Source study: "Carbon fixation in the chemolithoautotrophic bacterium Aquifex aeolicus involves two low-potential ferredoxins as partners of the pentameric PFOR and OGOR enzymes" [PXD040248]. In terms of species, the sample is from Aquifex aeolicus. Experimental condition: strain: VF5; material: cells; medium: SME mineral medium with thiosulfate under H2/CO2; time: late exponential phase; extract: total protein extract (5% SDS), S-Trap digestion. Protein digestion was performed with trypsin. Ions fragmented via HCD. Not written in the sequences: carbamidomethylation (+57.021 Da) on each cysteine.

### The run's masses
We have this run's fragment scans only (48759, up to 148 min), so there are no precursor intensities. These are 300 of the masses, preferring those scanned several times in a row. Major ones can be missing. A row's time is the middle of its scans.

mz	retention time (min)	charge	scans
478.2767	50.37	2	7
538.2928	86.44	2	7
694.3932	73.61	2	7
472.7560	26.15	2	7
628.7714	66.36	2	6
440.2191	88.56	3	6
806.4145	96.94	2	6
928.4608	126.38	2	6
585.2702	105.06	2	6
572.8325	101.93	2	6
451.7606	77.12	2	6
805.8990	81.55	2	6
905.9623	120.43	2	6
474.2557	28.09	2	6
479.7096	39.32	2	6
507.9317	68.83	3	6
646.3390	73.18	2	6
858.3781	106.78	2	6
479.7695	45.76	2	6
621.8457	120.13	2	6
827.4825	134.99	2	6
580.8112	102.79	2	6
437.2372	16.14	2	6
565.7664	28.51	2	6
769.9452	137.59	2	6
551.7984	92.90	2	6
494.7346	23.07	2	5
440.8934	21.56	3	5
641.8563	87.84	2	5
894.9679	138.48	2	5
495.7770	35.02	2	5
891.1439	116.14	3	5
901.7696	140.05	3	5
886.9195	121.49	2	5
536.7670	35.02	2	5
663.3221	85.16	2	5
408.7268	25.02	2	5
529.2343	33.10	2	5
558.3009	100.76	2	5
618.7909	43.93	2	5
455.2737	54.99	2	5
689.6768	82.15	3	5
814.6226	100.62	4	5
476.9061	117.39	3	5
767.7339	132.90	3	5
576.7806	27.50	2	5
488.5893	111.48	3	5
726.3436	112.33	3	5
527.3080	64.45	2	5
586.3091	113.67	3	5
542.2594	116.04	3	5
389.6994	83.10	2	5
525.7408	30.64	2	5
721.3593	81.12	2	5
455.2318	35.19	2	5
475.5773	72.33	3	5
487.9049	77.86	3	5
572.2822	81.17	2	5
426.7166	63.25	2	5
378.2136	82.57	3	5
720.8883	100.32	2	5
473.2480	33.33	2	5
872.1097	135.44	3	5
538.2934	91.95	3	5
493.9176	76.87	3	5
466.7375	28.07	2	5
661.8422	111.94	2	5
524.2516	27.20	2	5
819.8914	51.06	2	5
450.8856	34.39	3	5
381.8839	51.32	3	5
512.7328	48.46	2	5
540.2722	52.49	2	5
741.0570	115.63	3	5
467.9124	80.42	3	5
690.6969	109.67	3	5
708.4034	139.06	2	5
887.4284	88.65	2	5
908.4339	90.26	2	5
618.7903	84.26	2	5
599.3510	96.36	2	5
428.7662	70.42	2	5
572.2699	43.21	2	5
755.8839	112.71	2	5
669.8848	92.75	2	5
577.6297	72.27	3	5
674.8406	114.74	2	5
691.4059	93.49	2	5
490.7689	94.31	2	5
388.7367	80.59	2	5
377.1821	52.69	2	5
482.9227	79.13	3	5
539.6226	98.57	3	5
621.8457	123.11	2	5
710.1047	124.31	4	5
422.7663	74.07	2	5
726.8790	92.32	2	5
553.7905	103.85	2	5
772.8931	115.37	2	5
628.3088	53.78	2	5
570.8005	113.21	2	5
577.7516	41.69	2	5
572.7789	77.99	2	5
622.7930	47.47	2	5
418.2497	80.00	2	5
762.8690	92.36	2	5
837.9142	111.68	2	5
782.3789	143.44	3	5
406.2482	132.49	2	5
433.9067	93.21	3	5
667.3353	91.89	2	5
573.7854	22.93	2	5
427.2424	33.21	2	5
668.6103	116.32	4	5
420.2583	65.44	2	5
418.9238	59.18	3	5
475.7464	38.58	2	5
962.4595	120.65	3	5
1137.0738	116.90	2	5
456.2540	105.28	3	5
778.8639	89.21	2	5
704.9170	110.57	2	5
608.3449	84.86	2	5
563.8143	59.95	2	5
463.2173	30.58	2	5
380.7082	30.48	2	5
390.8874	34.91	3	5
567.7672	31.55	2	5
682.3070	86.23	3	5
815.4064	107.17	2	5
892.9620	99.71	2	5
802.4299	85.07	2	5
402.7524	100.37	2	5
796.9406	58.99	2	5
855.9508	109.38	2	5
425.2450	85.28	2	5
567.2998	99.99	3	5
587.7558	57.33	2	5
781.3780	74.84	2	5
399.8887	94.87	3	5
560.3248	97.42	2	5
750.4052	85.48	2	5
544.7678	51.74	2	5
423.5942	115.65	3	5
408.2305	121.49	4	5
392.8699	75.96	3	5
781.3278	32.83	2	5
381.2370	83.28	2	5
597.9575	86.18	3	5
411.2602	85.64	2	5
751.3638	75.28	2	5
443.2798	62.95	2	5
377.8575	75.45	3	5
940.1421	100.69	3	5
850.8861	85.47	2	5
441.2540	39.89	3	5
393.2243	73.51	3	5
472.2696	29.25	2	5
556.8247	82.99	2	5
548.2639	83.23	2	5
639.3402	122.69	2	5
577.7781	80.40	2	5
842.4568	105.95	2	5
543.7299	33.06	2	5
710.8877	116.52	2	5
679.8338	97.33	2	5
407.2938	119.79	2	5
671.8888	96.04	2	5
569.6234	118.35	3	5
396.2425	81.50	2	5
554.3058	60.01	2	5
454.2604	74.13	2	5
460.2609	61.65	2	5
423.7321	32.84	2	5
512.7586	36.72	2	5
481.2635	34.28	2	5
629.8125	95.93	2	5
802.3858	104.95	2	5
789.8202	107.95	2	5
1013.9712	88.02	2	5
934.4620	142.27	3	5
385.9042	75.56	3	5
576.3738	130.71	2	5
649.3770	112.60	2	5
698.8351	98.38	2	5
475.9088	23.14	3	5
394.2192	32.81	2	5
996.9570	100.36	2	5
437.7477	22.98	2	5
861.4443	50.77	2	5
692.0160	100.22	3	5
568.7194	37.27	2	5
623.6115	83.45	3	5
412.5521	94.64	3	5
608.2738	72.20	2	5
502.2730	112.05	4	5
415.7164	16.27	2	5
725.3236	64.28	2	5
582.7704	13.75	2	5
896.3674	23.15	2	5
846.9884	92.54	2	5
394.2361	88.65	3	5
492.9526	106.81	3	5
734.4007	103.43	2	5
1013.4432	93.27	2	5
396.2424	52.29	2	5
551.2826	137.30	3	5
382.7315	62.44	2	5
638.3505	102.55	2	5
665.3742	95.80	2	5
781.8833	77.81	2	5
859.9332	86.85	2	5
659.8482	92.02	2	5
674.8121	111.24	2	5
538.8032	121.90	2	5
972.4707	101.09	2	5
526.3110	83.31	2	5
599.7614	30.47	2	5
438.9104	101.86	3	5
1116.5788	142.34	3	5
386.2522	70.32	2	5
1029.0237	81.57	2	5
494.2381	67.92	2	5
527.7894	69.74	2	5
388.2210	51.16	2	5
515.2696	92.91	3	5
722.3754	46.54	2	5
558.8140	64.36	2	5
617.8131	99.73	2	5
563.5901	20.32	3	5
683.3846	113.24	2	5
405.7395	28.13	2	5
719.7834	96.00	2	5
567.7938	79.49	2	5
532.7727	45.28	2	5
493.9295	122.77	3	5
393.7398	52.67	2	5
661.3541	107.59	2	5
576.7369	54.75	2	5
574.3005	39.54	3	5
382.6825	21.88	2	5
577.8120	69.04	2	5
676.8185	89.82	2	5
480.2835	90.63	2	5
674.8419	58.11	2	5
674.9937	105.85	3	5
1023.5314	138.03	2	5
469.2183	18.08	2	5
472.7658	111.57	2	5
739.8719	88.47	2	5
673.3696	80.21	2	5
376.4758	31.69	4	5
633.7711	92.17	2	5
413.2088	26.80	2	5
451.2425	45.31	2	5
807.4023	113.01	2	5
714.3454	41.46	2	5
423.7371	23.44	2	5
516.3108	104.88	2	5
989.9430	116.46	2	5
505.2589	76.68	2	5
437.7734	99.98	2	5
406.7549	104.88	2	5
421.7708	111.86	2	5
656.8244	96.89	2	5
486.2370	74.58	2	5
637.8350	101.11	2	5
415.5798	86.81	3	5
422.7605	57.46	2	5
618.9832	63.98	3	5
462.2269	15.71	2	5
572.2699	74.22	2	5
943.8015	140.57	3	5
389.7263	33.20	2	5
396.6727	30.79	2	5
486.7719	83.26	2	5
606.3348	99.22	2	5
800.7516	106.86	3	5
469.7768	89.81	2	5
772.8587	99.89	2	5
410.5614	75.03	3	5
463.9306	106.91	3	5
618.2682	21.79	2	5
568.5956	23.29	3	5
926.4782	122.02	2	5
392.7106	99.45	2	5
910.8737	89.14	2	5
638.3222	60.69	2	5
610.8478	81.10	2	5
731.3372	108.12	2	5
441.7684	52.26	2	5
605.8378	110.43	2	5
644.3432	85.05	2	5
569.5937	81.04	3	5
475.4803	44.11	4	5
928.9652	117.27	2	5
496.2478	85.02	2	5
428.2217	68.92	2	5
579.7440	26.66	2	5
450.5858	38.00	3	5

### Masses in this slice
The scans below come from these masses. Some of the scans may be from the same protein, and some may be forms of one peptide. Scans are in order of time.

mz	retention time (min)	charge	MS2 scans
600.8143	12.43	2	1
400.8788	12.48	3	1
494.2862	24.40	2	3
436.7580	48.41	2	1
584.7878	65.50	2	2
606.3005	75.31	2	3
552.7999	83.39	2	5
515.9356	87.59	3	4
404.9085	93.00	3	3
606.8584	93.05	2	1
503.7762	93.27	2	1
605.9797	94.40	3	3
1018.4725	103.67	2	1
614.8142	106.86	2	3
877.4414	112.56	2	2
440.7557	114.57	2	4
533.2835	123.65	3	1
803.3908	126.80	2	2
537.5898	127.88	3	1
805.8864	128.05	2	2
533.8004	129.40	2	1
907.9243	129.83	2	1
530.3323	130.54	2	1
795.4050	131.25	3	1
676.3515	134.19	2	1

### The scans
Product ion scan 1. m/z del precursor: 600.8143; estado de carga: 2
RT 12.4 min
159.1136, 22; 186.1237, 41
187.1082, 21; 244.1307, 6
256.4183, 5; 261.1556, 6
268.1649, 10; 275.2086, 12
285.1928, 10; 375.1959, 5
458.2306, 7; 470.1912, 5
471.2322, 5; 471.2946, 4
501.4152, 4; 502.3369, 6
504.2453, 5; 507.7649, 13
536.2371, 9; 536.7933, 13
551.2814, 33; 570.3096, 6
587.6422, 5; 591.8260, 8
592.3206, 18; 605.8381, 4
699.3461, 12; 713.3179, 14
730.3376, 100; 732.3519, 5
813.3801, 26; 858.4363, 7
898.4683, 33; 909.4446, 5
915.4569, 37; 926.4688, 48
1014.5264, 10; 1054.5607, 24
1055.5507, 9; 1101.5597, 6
Leading candidate: VSVGKPEENNK
Confidence: confident
Source protein: Histidinol-phosphate aminotransferase (hisC, O67857)
Peak identities:
a2	159.1136
internal GK	186.1237
b2	187.1082
y2-NH3	244.1307
y2	261.1556
b3-H2O	268.1649
internal VGK	285.1928
y3	375.1959
y8^2	458.2306
internal PEEN	470.1912
b5	471.2946
y4	504.2453
y9^2	507.7649
y10^2	551.2814
y6-NH3	713.3179
y6	730.3376
y7	858.4363
y8	915.4569
y9	1014.5264
y10	1101.5597
Likely interfering peptide: RGQEVENLKK (2+, m/z 600.84): y2 275.2086, b4 471.2322, y4 502.3369, b6 699.3461, b8 926.4688, b9 1054.5607

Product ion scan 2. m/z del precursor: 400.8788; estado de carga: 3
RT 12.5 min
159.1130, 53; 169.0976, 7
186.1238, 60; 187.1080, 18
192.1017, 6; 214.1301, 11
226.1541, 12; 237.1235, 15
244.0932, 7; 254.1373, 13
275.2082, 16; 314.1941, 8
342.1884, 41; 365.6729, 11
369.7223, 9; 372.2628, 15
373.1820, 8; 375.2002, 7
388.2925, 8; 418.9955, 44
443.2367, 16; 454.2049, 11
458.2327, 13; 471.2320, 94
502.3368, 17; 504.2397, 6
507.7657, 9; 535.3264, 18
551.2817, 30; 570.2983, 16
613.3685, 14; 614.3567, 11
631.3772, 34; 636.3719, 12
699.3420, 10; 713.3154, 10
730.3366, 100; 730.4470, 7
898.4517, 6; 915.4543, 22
The same neutral mass as scan 1, in a different charge state and at about the same time. Shared peaks include scan 1's b2, y3, y4, y6, y8, y8^2, y9^2 and y10^2.
Leading candidate: VSVGKPEENNK
Confidence: confident
Source protein: Histidinol-phosphate aminotransferase (hisC, O67857)
Peak identities:
a2	159.1130
b2-H2O	169.0976
b2	187.1080
y6^2	365.6729
y3	375.2002
y8^2	458.2327
y4	504.2397
y9^2	507.7657
y10^2	551.2817
y6-NH3	713.3154
y6	730.3366
y8	915.4543
Likely interfering peptide: RGQEVENLKK (3+, m/z 400.89): b2 214.1301, y2 275.2082, b3 342.1884, y3 388.2925, b4 471.2320, y4 502.3368, b5 570.2983, y5 631.3772, b6 699.3420, y6 730.4470

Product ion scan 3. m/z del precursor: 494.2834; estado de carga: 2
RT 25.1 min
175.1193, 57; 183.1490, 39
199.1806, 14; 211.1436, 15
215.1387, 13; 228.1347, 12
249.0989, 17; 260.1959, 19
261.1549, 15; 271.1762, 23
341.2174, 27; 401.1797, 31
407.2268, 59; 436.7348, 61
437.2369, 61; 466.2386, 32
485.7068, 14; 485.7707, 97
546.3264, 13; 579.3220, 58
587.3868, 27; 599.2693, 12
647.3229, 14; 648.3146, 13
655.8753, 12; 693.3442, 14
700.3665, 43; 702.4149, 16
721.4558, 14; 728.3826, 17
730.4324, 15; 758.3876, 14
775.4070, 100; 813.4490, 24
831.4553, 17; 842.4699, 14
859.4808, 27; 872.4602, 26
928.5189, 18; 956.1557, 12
Leading candidate: REDTVVLR
Confidence: confident
Source protein: Histidinol-phosphate aminotransferase (hisC, O67857)
Peak identities:
y1	175.1193
y2-NH3	271.1762
b3	401.1797
b7^2	407.2268
precursor-NH3^2	485.7707
y5	587.3868
b6	700.3665
y6	702.4149
b7	813.4490
y7	831.4553

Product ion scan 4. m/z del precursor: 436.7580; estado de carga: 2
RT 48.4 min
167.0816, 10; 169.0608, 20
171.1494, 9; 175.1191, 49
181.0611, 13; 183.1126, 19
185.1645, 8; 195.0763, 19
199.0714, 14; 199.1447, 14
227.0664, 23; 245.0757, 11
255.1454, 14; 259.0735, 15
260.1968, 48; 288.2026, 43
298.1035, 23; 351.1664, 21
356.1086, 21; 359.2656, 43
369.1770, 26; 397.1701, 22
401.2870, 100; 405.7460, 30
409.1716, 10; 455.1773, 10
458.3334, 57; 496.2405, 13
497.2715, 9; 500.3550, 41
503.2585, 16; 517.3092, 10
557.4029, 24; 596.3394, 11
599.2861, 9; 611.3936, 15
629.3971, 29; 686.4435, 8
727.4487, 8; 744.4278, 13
Leading candidate: EGEVVVLK
Confidence: confident
Source protein: Ribonuclease R (rnr, O67834)
Peak identities:
b2-H2O	169.0608
y2	260.1968
b3-H2O	298.1035
y3	359.2656
b4-H2O	397.1701
y4	458.3334
b5-H2O	496.2405
y5	557.4029
y6	686.4435
Likely interfering peptide: EDEVLIR (2+, m/z 437.24): y1 175.1191, b2 245.0757, y2 288.2026, y3 401.2870, y4 500.3550, y5 629.3971, y6 744.4278

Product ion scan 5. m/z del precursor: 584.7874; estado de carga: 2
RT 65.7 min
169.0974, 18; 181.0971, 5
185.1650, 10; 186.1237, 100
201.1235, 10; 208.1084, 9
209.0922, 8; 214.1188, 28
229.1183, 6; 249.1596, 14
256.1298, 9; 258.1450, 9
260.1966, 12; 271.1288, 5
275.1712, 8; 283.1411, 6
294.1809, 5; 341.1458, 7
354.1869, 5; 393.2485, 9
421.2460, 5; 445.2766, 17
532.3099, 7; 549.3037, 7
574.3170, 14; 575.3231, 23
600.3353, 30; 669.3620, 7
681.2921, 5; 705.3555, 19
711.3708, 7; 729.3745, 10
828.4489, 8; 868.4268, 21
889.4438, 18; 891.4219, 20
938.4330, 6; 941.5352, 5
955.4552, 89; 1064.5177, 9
Leading candidate: NVSYMEGLQK
Confidence: confident
Source protein: Histidinol-phosphate aminotransferase (hisC, O67857)
Peak identities:
a2	186.1237
b2	214.1188
y2-NH3	258.1450
y2	275.1712
b3-H2O	283.1411
y4	445.2766
y5	574.3170
y6	705.3555
y7	868.4268
y8-NH3	938.4330
y8	955.4552
Likely interfering peptide: QPIVEPQDLK (2+, m/z 583.82): y2 260.1966, y5 600.3353, y6 729.3745, y7 828.4489, y8 941.5352

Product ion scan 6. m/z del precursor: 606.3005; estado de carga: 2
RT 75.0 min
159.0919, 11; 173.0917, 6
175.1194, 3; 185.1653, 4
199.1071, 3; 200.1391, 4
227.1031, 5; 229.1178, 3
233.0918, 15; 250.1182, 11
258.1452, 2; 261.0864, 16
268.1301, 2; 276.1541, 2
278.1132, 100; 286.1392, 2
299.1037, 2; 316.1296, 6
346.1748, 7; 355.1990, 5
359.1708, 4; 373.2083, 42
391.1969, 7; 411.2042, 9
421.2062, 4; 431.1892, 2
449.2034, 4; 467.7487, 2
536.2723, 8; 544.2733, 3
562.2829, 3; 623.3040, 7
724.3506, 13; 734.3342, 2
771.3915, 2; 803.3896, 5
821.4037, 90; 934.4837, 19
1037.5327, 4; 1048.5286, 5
Leading candidate: YNLPTSYPEK
Confidence: confident
Source protein: Ribonuclease R (rnr, O67834)
Peak identities:
internal PT	199.1071
internal PE	227.1031
a2	250.1182
y2-H2O	258.1452
b2-NH3	261.0864
internal PTS-H2O	268.1301
y2	276.1541
b2	278.1132
internal PTS	286.1392
y3-H2O	355.1990
y3	373.2083
b3	391.1969
y7^2	411.2042
internal PTSY	449.2034
y8^2	467.7487
y4	536.2723
y5	623.3040
y6	724.3506
y7-H2O	803.3896
y7	821.4037
y8	934.4837
y9	1048.5286

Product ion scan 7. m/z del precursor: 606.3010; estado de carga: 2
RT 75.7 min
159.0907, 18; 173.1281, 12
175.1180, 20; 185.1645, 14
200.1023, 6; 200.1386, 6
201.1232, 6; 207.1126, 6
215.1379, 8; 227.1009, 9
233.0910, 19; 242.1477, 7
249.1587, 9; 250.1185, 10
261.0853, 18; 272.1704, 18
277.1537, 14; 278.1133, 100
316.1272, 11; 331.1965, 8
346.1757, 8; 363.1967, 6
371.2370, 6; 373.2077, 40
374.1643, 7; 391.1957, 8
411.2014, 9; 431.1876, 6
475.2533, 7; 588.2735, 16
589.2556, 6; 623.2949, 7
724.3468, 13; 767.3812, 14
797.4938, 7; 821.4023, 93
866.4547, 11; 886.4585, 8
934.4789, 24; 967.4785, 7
Same precursor as scan 6. Shared peaks include that scan's b2, b3, y3, y5, y6, y7, y7^2 and y8.
Leading candidate: YNLPTSYPEK
Confidence: confident
Source protein: Ribonuclease R (rnr, O67834)
Peak identities:
internal PE	227.1009
a2	250.1185
b2-NH3	261.0853
b2	278.1133
a3	363.1967
y3	373.2077
b3-NH3	374.1643
b3	391.1957
y7^2	411.2014
y5	623.2949
y6	724.3468
y7	821.4023
y8	934.4789

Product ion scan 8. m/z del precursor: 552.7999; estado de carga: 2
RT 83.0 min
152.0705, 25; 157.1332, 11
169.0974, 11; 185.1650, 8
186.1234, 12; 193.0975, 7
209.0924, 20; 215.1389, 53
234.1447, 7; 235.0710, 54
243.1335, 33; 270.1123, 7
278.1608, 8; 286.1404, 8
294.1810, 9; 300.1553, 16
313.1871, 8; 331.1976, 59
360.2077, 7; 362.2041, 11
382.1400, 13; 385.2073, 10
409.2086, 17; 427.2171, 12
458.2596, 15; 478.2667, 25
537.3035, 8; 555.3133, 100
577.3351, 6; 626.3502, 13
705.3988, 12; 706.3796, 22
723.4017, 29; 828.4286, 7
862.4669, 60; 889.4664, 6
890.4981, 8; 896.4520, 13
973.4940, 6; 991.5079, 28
Leading candidate: IEGVEVFPSK
Confidence: confident
Source protein: Histidinol-phosphate aminotransferase (hisC, O67857)
Peak identities:
a2	215.1389
y2	234.1447
b2	243.1335
internal EGV	286.1404
b3	300.1553
y3-H2O	313.1871
y3	331.1976
internal GVEV	385.2073
y4	478.2667
y5	577.3351
y6	706.3796
y8	862.4669
y9-H2O	973.4940
y9	991.5079

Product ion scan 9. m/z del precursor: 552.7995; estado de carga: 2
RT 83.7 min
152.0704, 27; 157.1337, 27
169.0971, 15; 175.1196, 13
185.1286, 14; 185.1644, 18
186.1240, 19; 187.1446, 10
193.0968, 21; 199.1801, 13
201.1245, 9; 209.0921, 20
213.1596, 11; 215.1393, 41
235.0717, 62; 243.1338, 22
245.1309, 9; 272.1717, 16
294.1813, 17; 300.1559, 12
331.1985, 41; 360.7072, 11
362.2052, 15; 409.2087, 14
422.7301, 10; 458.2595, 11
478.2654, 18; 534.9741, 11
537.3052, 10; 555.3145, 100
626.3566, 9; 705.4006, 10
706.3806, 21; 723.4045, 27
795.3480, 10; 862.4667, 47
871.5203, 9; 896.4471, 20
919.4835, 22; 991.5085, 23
The same precursor as scan 8. Recurring here: scan 8's b2, b3, y3, y4, y6, y8 and y9.
Leading candidate: IEGVEVFPSK
Confidence: confident
Source protein: Histidinol-phosphate aminotransferase (hisC, O67857)
Peak identities:
a2	215.1393
b2	243.1338
b3	300.1559
y3	331.1985
y8-H2O^2	422.7301
y4	478.2654
y6	706.3806
y8	862.4667
y9	991.5085

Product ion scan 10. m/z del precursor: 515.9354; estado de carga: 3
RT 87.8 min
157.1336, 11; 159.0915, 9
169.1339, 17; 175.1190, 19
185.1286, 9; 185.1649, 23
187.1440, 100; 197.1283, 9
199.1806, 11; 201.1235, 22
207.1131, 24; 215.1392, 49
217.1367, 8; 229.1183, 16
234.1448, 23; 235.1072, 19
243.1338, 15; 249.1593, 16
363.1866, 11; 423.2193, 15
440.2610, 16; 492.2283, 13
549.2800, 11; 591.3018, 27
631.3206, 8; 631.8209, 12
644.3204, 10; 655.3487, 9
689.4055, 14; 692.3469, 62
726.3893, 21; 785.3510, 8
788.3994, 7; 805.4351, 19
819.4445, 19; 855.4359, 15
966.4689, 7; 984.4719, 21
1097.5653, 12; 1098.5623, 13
Leading candidate: TLAYLEEAGNHLSK
Confidence: confident
Source protein: Ribonuclease R (rnr, O67834)
Peak identities:
a2	187.1440
b2-H2O	197.1283
b2	215.1392
y2	234.1448
y10^2	549.2800
y6	655.3487
y7	726.3893
y8	855.4359
y9-H2O	966.4689
y9	984.4719
y10	1097.5653
y10 iso1	1098.5623

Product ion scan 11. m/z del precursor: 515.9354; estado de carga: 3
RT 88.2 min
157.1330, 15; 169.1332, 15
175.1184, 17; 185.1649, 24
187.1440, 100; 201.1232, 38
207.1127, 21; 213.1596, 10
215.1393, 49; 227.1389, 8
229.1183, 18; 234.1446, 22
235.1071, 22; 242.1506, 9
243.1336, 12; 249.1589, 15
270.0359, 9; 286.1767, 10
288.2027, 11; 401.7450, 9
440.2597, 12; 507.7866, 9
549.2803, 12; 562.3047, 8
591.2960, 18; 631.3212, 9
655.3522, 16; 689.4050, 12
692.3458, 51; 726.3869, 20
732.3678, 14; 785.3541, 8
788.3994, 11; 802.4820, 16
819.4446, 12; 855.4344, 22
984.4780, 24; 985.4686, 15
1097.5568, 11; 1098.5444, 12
Same precursor as scan 10 and at about the same time. Recurring here: scan 10's b2, y2, y6, y7, y8, y9, y10 and y10^2.
Leading candidate: TLAYLEEAGNHLSK
Confidence: confident
Source protein: Ribonuclease R (rnr, O67834)
Peak identities:
a2	187.1440
b2	215.1393
y2	234.1446
b3	286.1767
y10^2	549.2803
y6	655.3522
y7	726.3869
y8	855.4344
y9	984.4780
y10	1097.5568

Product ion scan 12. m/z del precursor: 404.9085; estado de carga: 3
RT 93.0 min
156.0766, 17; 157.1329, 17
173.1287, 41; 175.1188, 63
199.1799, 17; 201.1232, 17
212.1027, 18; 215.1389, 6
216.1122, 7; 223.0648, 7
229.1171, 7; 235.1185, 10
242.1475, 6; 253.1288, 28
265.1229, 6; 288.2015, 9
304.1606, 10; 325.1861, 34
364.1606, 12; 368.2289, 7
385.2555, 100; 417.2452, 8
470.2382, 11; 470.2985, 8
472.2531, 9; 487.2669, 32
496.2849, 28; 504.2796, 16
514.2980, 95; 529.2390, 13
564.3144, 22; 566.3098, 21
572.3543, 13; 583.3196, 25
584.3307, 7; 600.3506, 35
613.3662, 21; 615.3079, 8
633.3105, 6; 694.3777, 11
Leading candidate: KFPNLVEPLR
Confidence: confident
Source protein: Ribonuclease R (rnr, O67834)
Peak identities:
y1	175.1188
internal VE-CO	201.1232
internal PN	212.1027
internal VE	229.1171
y2	288.2015
internal PNL	325.1861
y3-NH3	368.2289
y3	385.2555
b4-NH3	470.2382
internal FPNL	472.2531
b4	487.2669
y4-H2O	496.2849
y4	514.2980
a5	572.3543
b5-NH3	583.3196
b5	600.3506
y5	613.3662

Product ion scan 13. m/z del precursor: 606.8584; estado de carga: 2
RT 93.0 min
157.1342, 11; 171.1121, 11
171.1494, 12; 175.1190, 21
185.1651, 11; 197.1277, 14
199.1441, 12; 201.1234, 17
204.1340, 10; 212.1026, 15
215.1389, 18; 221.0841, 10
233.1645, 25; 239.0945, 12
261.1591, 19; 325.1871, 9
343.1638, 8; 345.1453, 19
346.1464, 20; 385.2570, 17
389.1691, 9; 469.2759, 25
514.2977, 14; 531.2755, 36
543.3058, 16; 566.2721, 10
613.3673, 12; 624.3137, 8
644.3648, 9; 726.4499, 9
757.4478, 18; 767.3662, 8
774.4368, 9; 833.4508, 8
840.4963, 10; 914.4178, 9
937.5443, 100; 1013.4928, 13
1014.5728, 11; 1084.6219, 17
Same neutral mass as scan 12, at another charge and at about the same time. The peaks in common include scan 12's y1, y3, y4 and y5.
Leading candidate: KFPNLVEPLR
Confidence: confident
Source protein: Ribonuclease R (rnr, O67834)
Peak identities:
y1	175.1190
internal PNL	325.1871
y3	385.2570
y8^2	469.2759
y4	514.2977
y5	613.3673
y6	726.4499
y7	840.4963
y8	937.5443
y9	1084.6219

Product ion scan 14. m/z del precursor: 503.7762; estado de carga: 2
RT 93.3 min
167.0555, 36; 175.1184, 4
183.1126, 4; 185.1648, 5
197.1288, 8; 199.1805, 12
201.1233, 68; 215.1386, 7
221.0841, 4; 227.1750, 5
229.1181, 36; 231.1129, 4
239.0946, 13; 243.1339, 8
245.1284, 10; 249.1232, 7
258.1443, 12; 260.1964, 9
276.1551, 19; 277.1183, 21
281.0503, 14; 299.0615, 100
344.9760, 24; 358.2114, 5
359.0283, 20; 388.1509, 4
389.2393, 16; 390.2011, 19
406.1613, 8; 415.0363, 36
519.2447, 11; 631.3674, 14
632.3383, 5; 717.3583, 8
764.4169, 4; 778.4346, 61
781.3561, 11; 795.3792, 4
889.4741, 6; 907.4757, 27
Leading candidate: VEFELIEK
Confidence: confident
Source protein: Ribonuclease R (rnr, O67834)
Peak identities:
a2	201.1233
b2	229.1181
y2-H2O	258.1443
y2	276.1551
internal EFE-H2O	388.1509
y3	389.2393
internal FEL	390.2011
internal EFE	406.1613
internal EFEL	519.2447
y5	631.3674
y6	778.4346
y7-H2O	889.4741
y7	907.4757

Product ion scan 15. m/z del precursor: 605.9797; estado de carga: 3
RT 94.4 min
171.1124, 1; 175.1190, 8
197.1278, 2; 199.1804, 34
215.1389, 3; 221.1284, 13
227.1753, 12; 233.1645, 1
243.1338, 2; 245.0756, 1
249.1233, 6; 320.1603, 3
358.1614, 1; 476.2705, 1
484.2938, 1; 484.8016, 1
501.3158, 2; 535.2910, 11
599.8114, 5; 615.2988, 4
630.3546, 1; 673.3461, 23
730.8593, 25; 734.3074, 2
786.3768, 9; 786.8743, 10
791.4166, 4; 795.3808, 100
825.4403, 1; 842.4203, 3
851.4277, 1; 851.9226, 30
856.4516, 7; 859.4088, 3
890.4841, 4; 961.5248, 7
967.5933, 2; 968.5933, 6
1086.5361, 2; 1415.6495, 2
Leading candidate: IIEDFEGRPEENLVR
Confidence: confident
Source protein: Ribonuclease R (rnr, O67834)
Peak identities:
y1	175.1190
a2	199.1804
internal IE-CO	215.1389
b2	227.1753
internal IE	243.1338
internal ED	245.0756
internal IED	358.1614
y4	501.3158
y9^2	535.2910
y10^2	599.8114
y5	630.3546
y11^2	673.3461
y12^2	730.8593
y13-NH3^2	786.8743
y13^2	795.3808
y14^2	851.9226
y7	856.4516

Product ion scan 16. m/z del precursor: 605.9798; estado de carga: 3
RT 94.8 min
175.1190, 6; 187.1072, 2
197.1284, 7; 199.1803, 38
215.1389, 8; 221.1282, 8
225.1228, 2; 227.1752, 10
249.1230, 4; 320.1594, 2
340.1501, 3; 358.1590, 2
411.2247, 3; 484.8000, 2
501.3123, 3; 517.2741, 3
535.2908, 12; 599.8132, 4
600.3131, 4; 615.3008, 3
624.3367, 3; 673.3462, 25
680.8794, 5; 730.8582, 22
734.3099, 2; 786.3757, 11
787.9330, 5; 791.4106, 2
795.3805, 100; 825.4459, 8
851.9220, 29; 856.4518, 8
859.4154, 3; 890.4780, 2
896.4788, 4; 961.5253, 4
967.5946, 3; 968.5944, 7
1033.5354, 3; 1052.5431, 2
Same precursor as scan 15 and at about the same time. Shared peaks include scan 15's y4, y7, y9^2, y10^2, y11^2, y12^2, y13^2 and y14^2.
Leading candidate: IIEDFEGRPEENLVR
Confidence: confident
Source protein: Ribonuclease R (rnr, O67834)
Peak identities:
y1	175.1190
a2	199.1803
b2	227.1752
internal IED-H2O	340.1501
internal IED	358.1590
y4	501.3123
y9^2	535.2908
y10^2	599.8132
y10^2 iso1	600.3131
y11^2	673.3462
y12^2	730.8582
y13^2	795.3805
y14^2	851.9220
y7	856.4518
y9-NH3	1052.5431

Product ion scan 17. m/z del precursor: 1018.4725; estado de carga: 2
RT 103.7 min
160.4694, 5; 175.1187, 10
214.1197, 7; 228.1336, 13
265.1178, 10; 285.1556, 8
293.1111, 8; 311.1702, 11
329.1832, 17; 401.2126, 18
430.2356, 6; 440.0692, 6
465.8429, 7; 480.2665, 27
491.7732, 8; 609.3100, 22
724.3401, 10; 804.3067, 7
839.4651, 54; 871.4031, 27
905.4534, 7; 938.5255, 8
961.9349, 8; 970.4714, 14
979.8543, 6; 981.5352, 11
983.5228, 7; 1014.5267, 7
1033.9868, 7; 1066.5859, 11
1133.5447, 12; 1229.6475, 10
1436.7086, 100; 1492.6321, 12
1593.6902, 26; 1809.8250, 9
Leading candidate: INTLTDDEYVFDEPAHR selected as M+1
Confidence: confident
Source protein: Ribonuclease R (rnr, O67834)
Peak identities:
y1	175.1187
b2	228.1336
b3-H2O	311.1702
b3	329.1832
y4	480.2665
y5	609.3100
y6	724.3401
y7	871.4031
y8	970.4714
y9	1133.5447
y12	1492.6321
y13	1593.6902

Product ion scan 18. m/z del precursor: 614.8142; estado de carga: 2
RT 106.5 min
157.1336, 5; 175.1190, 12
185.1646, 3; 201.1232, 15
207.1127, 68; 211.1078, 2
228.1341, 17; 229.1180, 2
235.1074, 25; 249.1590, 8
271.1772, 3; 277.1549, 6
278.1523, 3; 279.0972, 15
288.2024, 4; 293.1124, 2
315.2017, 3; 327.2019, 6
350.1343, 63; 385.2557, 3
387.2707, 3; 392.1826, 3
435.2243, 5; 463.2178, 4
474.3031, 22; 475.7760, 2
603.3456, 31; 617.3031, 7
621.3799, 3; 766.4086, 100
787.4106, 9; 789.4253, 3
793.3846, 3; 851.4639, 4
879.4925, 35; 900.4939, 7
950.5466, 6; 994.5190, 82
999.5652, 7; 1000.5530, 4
Leading candidate: AYDIYESVIR
Confidence: confident
Source protein: Ribonuclease R (rnr, O67834)
Peak identities:
y1	175.1190
internal DI-CO	201.1232
a2	207.1127
internal DI	229.1180
b2	235.1074
internal IY-CO	249.1590
y2-NH3	271.1772
internal IY	277.1549
internal YD	279.0972
y2	288.2024
internal YE	293.1124
b3	350.1343
y3	387.2707
internal YDI	392.1826
a4	435.2243
b4	463.2178
y4	474.3031
y5	603.3456
y6	766.4086
y7	879.4925
y8	994.5190

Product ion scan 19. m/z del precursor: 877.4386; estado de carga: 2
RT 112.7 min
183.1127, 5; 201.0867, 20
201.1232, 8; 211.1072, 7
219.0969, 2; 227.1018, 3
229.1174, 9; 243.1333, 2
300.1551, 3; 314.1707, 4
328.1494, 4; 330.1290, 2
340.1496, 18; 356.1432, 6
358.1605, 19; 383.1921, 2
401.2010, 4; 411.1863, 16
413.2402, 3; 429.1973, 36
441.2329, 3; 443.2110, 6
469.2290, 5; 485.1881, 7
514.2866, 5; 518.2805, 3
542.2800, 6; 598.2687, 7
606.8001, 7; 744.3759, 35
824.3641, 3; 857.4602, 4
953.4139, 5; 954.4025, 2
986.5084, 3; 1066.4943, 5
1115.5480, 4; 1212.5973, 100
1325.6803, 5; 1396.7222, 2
Leading candidate: EVEAIPEEIPEEEIK
Confidence: confident
Source protein: Ribonuclease R (rnr, O67834)
Peak identities:
internal EA	201.0867
a2	201.1232
b2-H2O	211.1072
internal PE	227.1018
b2	229.1174
internal EI	243.1333
internal VEA	300.1551
internal EAI	314.1707
b3-H2O	340.1496
internal PEE	356.1432
b3	358.1605
a4	401.2010
b4-H2O	411.1863
internal VEAI	413.2402
b4	429.1973
internal IPEE	469.2290
internal PEEE	485.1881
a5	514.2866
y4	518.2805
b5	542.2800
internal PEEEI	598.2687
y10^2	606.8001
y6	744.3759
y7	857.4602
y8	986.5084
y9	1115.5480
y10	1212.5973
y11	1325.6803
y12	1396.7222

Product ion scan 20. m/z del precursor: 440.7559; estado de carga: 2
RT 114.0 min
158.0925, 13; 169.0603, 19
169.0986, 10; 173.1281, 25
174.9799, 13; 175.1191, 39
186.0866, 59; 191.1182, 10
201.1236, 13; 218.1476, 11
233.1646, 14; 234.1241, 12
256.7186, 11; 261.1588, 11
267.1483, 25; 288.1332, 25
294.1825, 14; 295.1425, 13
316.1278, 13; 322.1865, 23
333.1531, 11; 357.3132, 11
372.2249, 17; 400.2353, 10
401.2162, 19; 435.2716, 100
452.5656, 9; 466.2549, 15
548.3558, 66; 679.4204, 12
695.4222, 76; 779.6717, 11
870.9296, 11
Leading candidate: ANFLLFR
Confidence: confident
Source protein: Histidinol-phosphate aminotransferase (hisC, O67857)
Peak identities:
a2	158.0925
b2-NH3	169.0603
y1	175.1191
b2	186.0866
internal FL-CO	233.1646
internal FL	261.1588
b3-NH3	316.1278
y2	322.1865
b3	333.1531
y3	435.2716
y4	548.3558
y5	695.4222

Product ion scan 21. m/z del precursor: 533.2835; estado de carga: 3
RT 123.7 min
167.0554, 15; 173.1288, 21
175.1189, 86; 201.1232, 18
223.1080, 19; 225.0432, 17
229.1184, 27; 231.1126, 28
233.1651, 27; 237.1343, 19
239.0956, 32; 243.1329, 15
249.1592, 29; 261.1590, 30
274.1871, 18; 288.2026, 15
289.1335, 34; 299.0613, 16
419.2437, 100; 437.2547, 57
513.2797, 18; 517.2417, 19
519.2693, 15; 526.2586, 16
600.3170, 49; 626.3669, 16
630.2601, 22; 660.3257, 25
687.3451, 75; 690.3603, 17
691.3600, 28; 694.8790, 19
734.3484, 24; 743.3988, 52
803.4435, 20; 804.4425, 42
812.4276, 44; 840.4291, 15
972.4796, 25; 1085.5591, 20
Leading candidate: LYVHIADVSYYVR
Confidence: confident
Source protein: Ribonuclease R (rnr, O67834)
Peak identities:
y1	175.1189
a2	249.1592
y2	274.1871
y3	437.2547
b4	513.2797
y4	600.3170
b5	626.3669
y5	687.3451
b7	812.4276
y8	972.4796
y9	1085.5591

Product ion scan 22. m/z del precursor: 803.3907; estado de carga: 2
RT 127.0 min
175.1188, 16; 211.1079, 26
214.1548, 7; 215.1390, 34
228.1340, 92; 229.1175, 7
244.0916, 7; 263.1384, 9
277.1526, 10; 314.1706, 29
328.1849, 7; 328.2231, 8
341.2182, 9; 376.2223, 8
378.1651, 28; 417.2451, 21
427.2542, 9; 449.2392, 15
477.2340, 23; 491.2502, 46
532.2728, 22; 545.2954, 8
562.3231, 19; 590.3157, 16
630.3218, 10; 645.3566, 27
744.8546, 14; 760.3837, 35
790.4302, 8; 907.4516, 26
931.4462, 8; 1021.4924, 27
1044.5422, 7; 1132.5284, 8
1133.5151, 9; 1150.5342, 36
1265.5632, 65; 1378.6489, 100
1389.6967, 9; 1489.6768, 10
Leading candidate: VQLDENFDIDLER
Confidence: confident
Source protein: Histidinol-phosphate aminotransferase (hisC, O67857)
Peak identities:
y1	175.1188
b2-NH3	211.1079
b2	228.1340
internal LD	229.1175
internal EN	244.0916
b3	341.2182
y3	417.2451
y4	532.2728
y5	645.3566
y12-H2O^2	744.8546
y6	760.3837
y7	907.4516
y8	1021.4924
y9-H2O	1132.5284
y9-NH3	1133.5151
y9	1150.5342
y10	1265.5632
y11	1378.6489
y12-NH3	1489.6768

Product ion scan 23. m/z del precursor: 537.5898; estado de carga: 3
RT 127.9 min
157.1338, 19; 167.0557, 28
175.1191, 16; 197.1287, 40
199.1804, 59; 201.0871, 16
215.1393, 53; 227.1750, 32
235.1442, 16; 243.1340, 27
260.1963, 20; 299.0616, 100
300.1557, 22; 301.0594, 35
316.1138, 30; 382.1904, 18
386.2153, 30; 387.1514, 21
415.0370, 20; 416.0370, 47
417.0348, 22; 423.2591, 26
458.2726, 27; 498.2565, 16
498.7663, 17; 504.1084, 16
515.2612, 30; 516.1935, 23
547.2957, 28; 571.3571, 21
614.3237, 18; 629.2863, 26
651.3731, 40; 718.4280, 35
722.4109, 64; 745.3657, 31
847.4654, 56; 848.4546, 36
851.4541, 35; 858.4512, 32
Leading candidate: IADEAEMEAIDYLK
Confidence: confident
Source protein: Ribonuclease R (rnr, O67834)
Peak identities:
a2	157.1338
y2	260.1963
b3	300.1557
internal ADE	316.1138
internal ADEA	387.1514
y3	423.2591
b6	629.2863
y5	651.3731
y6	722.4109
y7	851.4541

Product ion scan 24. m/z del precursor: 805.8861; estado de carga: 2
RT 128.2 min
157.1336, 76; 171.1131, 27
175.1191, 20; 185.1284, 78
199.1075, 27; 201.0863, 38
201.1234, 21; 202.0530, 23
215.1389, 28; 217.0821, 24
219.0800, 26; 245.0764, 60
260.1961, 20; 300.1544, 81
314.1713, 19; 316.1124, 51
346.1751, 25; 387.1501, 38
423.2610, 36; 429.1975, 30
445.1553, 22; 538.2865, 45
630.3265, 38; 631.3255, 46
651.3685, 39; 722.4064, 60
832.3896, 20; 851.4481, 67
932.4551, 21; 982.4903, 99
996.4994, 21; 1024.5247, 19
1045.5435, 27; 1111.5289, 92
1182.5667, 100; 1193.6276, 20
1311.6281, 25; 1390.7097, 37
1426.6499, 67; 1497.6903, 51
The same neutral mass as scan 23, in a different charge state and at about the same time. Recurring here: that scan's b3, y2, y3, y5, y6 and y7.
Leading candidate: IADEAEMEAIDYLK
Confidence: confident
Source protein: Ribonuclease R (rnr, O67834)
Peak identities:
a2	157.1336
b2	185.1284
internal EA	201.0863
internal DE-CO	217.0821
internal DE	245.0764
y2	260.1961
b3	300.1544
internal EAI	314.1713
internal ADE	316.1124
internal ADEA	387.1501
y3	423.2610
b4	429.1975
internal DEAE	445.1553
y4	538.2865
y5	651.3685
y6	722.4064
y7	851.4481
y8	982.4903
y9	1111.5289
y10	1182.5667
y11	1311.6281
y12	1426.6499
y13	1497.6903

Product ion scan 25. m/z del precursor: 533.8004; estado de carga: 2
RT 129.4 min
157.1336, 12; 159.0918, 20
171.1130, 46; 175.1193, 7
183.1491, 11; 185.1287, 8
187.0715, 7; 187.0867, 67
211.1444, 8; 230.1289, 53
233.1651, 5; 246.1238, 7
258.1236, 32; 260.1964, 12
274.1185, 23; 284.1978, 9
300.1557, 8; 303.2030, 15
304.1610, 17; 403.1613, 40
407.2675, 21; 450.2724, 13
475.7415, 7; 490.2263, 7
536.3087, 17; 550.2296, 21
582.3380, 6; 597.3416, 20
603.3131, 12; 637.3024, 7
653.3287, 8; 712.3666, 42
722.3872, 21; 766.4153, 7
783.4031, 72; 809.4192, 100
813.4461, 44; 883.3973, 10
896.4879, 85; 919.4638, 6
Leading candidate: AVLADFFGVK
Confidence: confident
Source protein: Histidinol-phosphate aminotransferase (hisC, O67857)
Peak identities:
b2	171.1130
b3	284.1978
y3	303.2030
y4	450.2724
y5	597.3416
y6	712.3666
y7	783.4031
y8	896.4879
Likely interfering peptide: GEILMDFIK (2+, m/z 533.28): b2 187.0715, y2 260.1964, b3 300.1557, y3 407.2675, y5 653.3287, y6 766.4153, b8 919.4638

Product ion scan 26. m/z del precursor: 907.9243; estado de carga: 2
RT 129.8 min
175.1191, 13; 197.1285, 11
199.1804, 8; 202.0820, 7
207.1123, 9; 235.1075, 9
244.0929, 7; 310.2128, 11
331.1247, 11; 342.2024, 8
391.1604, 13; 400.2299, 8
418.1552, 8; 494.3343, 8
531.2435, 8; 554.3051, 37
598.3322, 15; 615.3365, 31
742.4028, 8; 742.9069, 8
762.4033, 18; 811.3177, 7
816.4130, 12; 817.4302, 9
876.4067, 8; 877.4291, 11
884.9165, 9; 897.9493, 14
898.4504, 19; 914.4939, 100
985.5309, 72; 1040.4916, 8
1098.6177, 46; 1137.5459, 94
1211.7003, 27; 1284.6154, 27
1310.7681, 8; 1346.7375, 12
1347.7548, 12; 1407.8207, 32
Leading candidate: LSSNEFPYDFPEEIK
Confidence: probable
Source protein: Histidinol-phosphate aminotransferase (hisC, O67857)
Peak identities:
internal SNE	331.1247
internal NEF	391.1604
internal SSNE	418.1552
b5	531.2435
y5	615.3365
y6	762.4033
y7	877.4291
y8	1040.4916
y9	1137.5459
y10	1284.6154
Likely interfering peptide: AYSSPVLLAPGEEITLR (2+, m/z 908.50): y1 175.1191, b2 235.1075, y8 914.4939, y9 985.5309, y10 1098.6177, y11 1211.7003, y12 1310.7681, y13 1407.8207

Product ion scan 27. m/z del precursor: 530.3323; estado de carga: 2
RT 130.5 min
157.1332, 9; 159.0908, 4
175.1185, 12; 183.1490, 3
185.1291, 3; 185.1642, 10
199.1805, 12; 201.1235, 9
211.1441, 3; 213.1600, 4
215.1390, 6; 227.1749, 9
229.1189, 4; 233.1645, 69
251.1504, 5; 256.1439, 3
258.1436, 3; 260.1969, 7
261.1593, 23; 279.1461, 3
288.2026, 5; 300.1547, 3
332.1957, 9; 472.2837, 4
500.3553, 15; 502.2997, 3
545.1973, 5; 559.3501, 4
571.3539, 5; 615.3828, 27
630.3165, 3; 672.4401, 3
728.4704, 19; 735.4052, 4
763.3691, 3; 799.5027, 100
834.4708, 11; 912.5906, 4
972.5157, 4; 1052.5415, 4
Leading candidate: FIAIDVIIR
Confidence: confident
Source protein: Ribonuclease R (rnr, O67834)
Peak identities:
internal IA-CO	157.1332
y1	175.1185
internal IA	185.1291
internal VI-CO	185.1642
internal II-CO	199.1805
internal ID-CO	201.1235
internal VI	213.1600
internal II	227.1749
internal ID	229.1189
a2	233.1645
b2	261.1593
y2	288.2026
internal AID	300.1547
b3	332.1957
y4	500.3553
y5	615.3828
y6	728.4704
y7	799.5027
y8	912.5906

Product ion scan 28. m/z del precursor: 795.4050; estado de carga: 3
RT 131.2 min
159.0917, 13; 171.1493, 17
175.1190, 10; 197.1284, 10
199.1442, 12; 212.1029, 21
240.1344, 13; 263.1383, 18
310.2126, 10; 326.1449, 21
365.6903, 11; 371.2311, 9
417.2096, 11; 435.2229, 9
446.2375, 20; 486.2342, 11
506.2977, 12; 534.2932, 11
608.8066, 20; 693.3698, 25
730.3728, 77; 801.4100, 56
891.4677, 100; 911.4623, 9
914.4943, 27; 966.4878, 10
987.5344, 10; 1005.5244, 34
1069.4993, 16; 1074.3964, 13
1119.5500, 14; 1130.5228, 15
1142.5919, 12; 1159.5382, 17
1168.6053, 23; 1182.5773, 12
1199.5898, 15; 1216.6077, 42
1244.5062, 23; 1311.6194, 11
Leading candidate: EKPVLGYFAYPNNPTGNLFSR
Confidence: probable
Source protein: Histidinol-phosphate aminotransferase (hisC, O67857)
Peak identities:
y1	175.1190
b2-H2O	240.1344
internal PVL	310.2126
internal PNN	326.1449
y8^2	446.2375
y11^2	608.8066
y6	693.3698
y8	891.4677
b9-H2O	987.5344
y10	1119.5500
b10	1168.6053
y11-NH3	1199.5898
y11	1216.6077
Likely interfering peptide: VGDPMNEDTDLGPMIAPSELER (3+, m/z 796.03): y6 730.3728, y7 801.4100, y8 914.4943, b10 1074.3964, y10 1142.5919, b12 1244.5062

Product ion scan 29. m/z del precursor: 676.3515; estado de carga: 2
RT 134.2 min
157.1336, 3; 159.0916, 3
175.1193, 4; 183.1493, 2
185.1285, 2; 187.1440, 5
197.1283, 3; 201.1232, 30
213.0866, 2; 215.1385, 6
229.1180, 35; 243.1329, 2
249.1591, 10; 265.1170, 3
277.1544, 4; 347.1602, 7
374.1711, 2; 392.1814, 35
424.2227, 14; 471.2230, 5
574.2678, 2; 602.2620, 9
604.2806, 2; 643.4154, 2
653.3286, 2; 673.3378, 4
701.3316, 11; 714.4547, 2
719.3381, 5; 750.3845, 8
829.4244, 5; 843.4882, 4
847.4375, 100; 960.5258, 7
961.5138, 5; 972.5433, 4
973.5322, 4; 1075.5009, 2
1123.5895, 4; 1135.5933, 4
Leading candidate: DIYIPPFEMVK
Confidence: confident
Source protein: Ribonuclease R (rnr, O67834)
Peak identities:
a2	201.1232
b2	229.1180
internal IY-CO	249.1591
internal IY	277.1544
b3-H2O	374.1711
b3	392.1814
y7^2	424.2227
internal PPFE	471.2230
internal PPFEM	602.2620
internal PFEMV	604.2806
y5	653.3286
internal PPFEMV	701.3316
y6	750.3845
y7-H2O	829.4244
y7	847.4375
y8	960.5258
y9	1123.5895

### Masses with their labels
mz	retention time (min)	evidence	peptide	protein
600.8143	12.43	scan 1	VSVGKPEENNK	hisC
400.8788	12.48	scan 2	VSVGKPEENNK	hisC
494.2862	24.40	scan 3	REDTVVLR	hisC
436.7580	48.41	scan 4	EGEVVVLK	rnr
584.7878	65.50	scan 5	NVSYMEGLQK	hisC
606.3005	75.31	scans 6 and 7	YNLPTSYPEK	rnr
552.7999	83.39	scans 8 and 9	IEGVEVFPSK	hisC
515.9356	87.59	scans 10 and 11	TLAYLEEAGNHLSK	rnr
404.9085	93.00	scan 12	KFPNLVEPLR	rnr
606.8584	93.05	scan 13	KFPNLVEPLR	rnr
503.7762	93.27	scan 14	VEFELIEK	rnr
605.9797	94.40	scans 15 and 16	IIEDFEGRPEENLVR	rnr
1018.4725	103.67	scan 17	INTLTDDEYVFDEPAHR selected as M+1	rnr
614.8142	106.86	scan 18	AYDIYESVIR	rnr
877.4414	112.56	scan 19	EVEAIPEEIPEEEIK	rnr
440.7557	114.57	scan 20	ANFLLFR	hisC
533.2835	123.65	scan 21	LYVHIADVSYYVR	rnr
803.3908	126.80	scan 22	VQLDENFDIDLER	hisC
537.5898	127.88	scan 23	IADEAEMEAIDYLK	rnr
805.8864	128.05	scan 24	IADEAEMEAIDYLK	rnr
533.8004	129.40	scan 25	AVLADFFGVK	hisC
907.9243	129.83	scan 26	LSSNEFPYDFPEEIK	hisC
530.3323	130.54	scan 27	FIAIDVIIR	rnr
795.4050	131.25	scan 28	EKPVLGYFAYPNNPTGNLFSR	hisC
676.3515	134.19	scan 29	DIYIPPFEMVK	rnr

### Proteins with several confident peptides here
- Scans 1, 2, 3, 5, 8, 9, 20, 22, 25, 26 and 28: 9 peptides of Histidinol-phosphate aminotransferase (hisC, O67857). These scans cover residues 23-37, 62-71, 123-135, 143-163, 197-204, 278-294, 315-324 and 328-338 of its 354 residues.
- Scans 4, 6, 7, 10, 11, 12, 13, 14, 15, 16, 17, 18, 19, 21, 23, 24, 27 and 29: 13 peptides of Ribonuclease R (rnr, O67834). These scans cover residues 89-99, 168-175, 201-209, 211-220, 224-238, 275-287, 347-356, 379-388, 502-516, 576-589, 593-606, 645-661 and 691-698 of its 705 residues.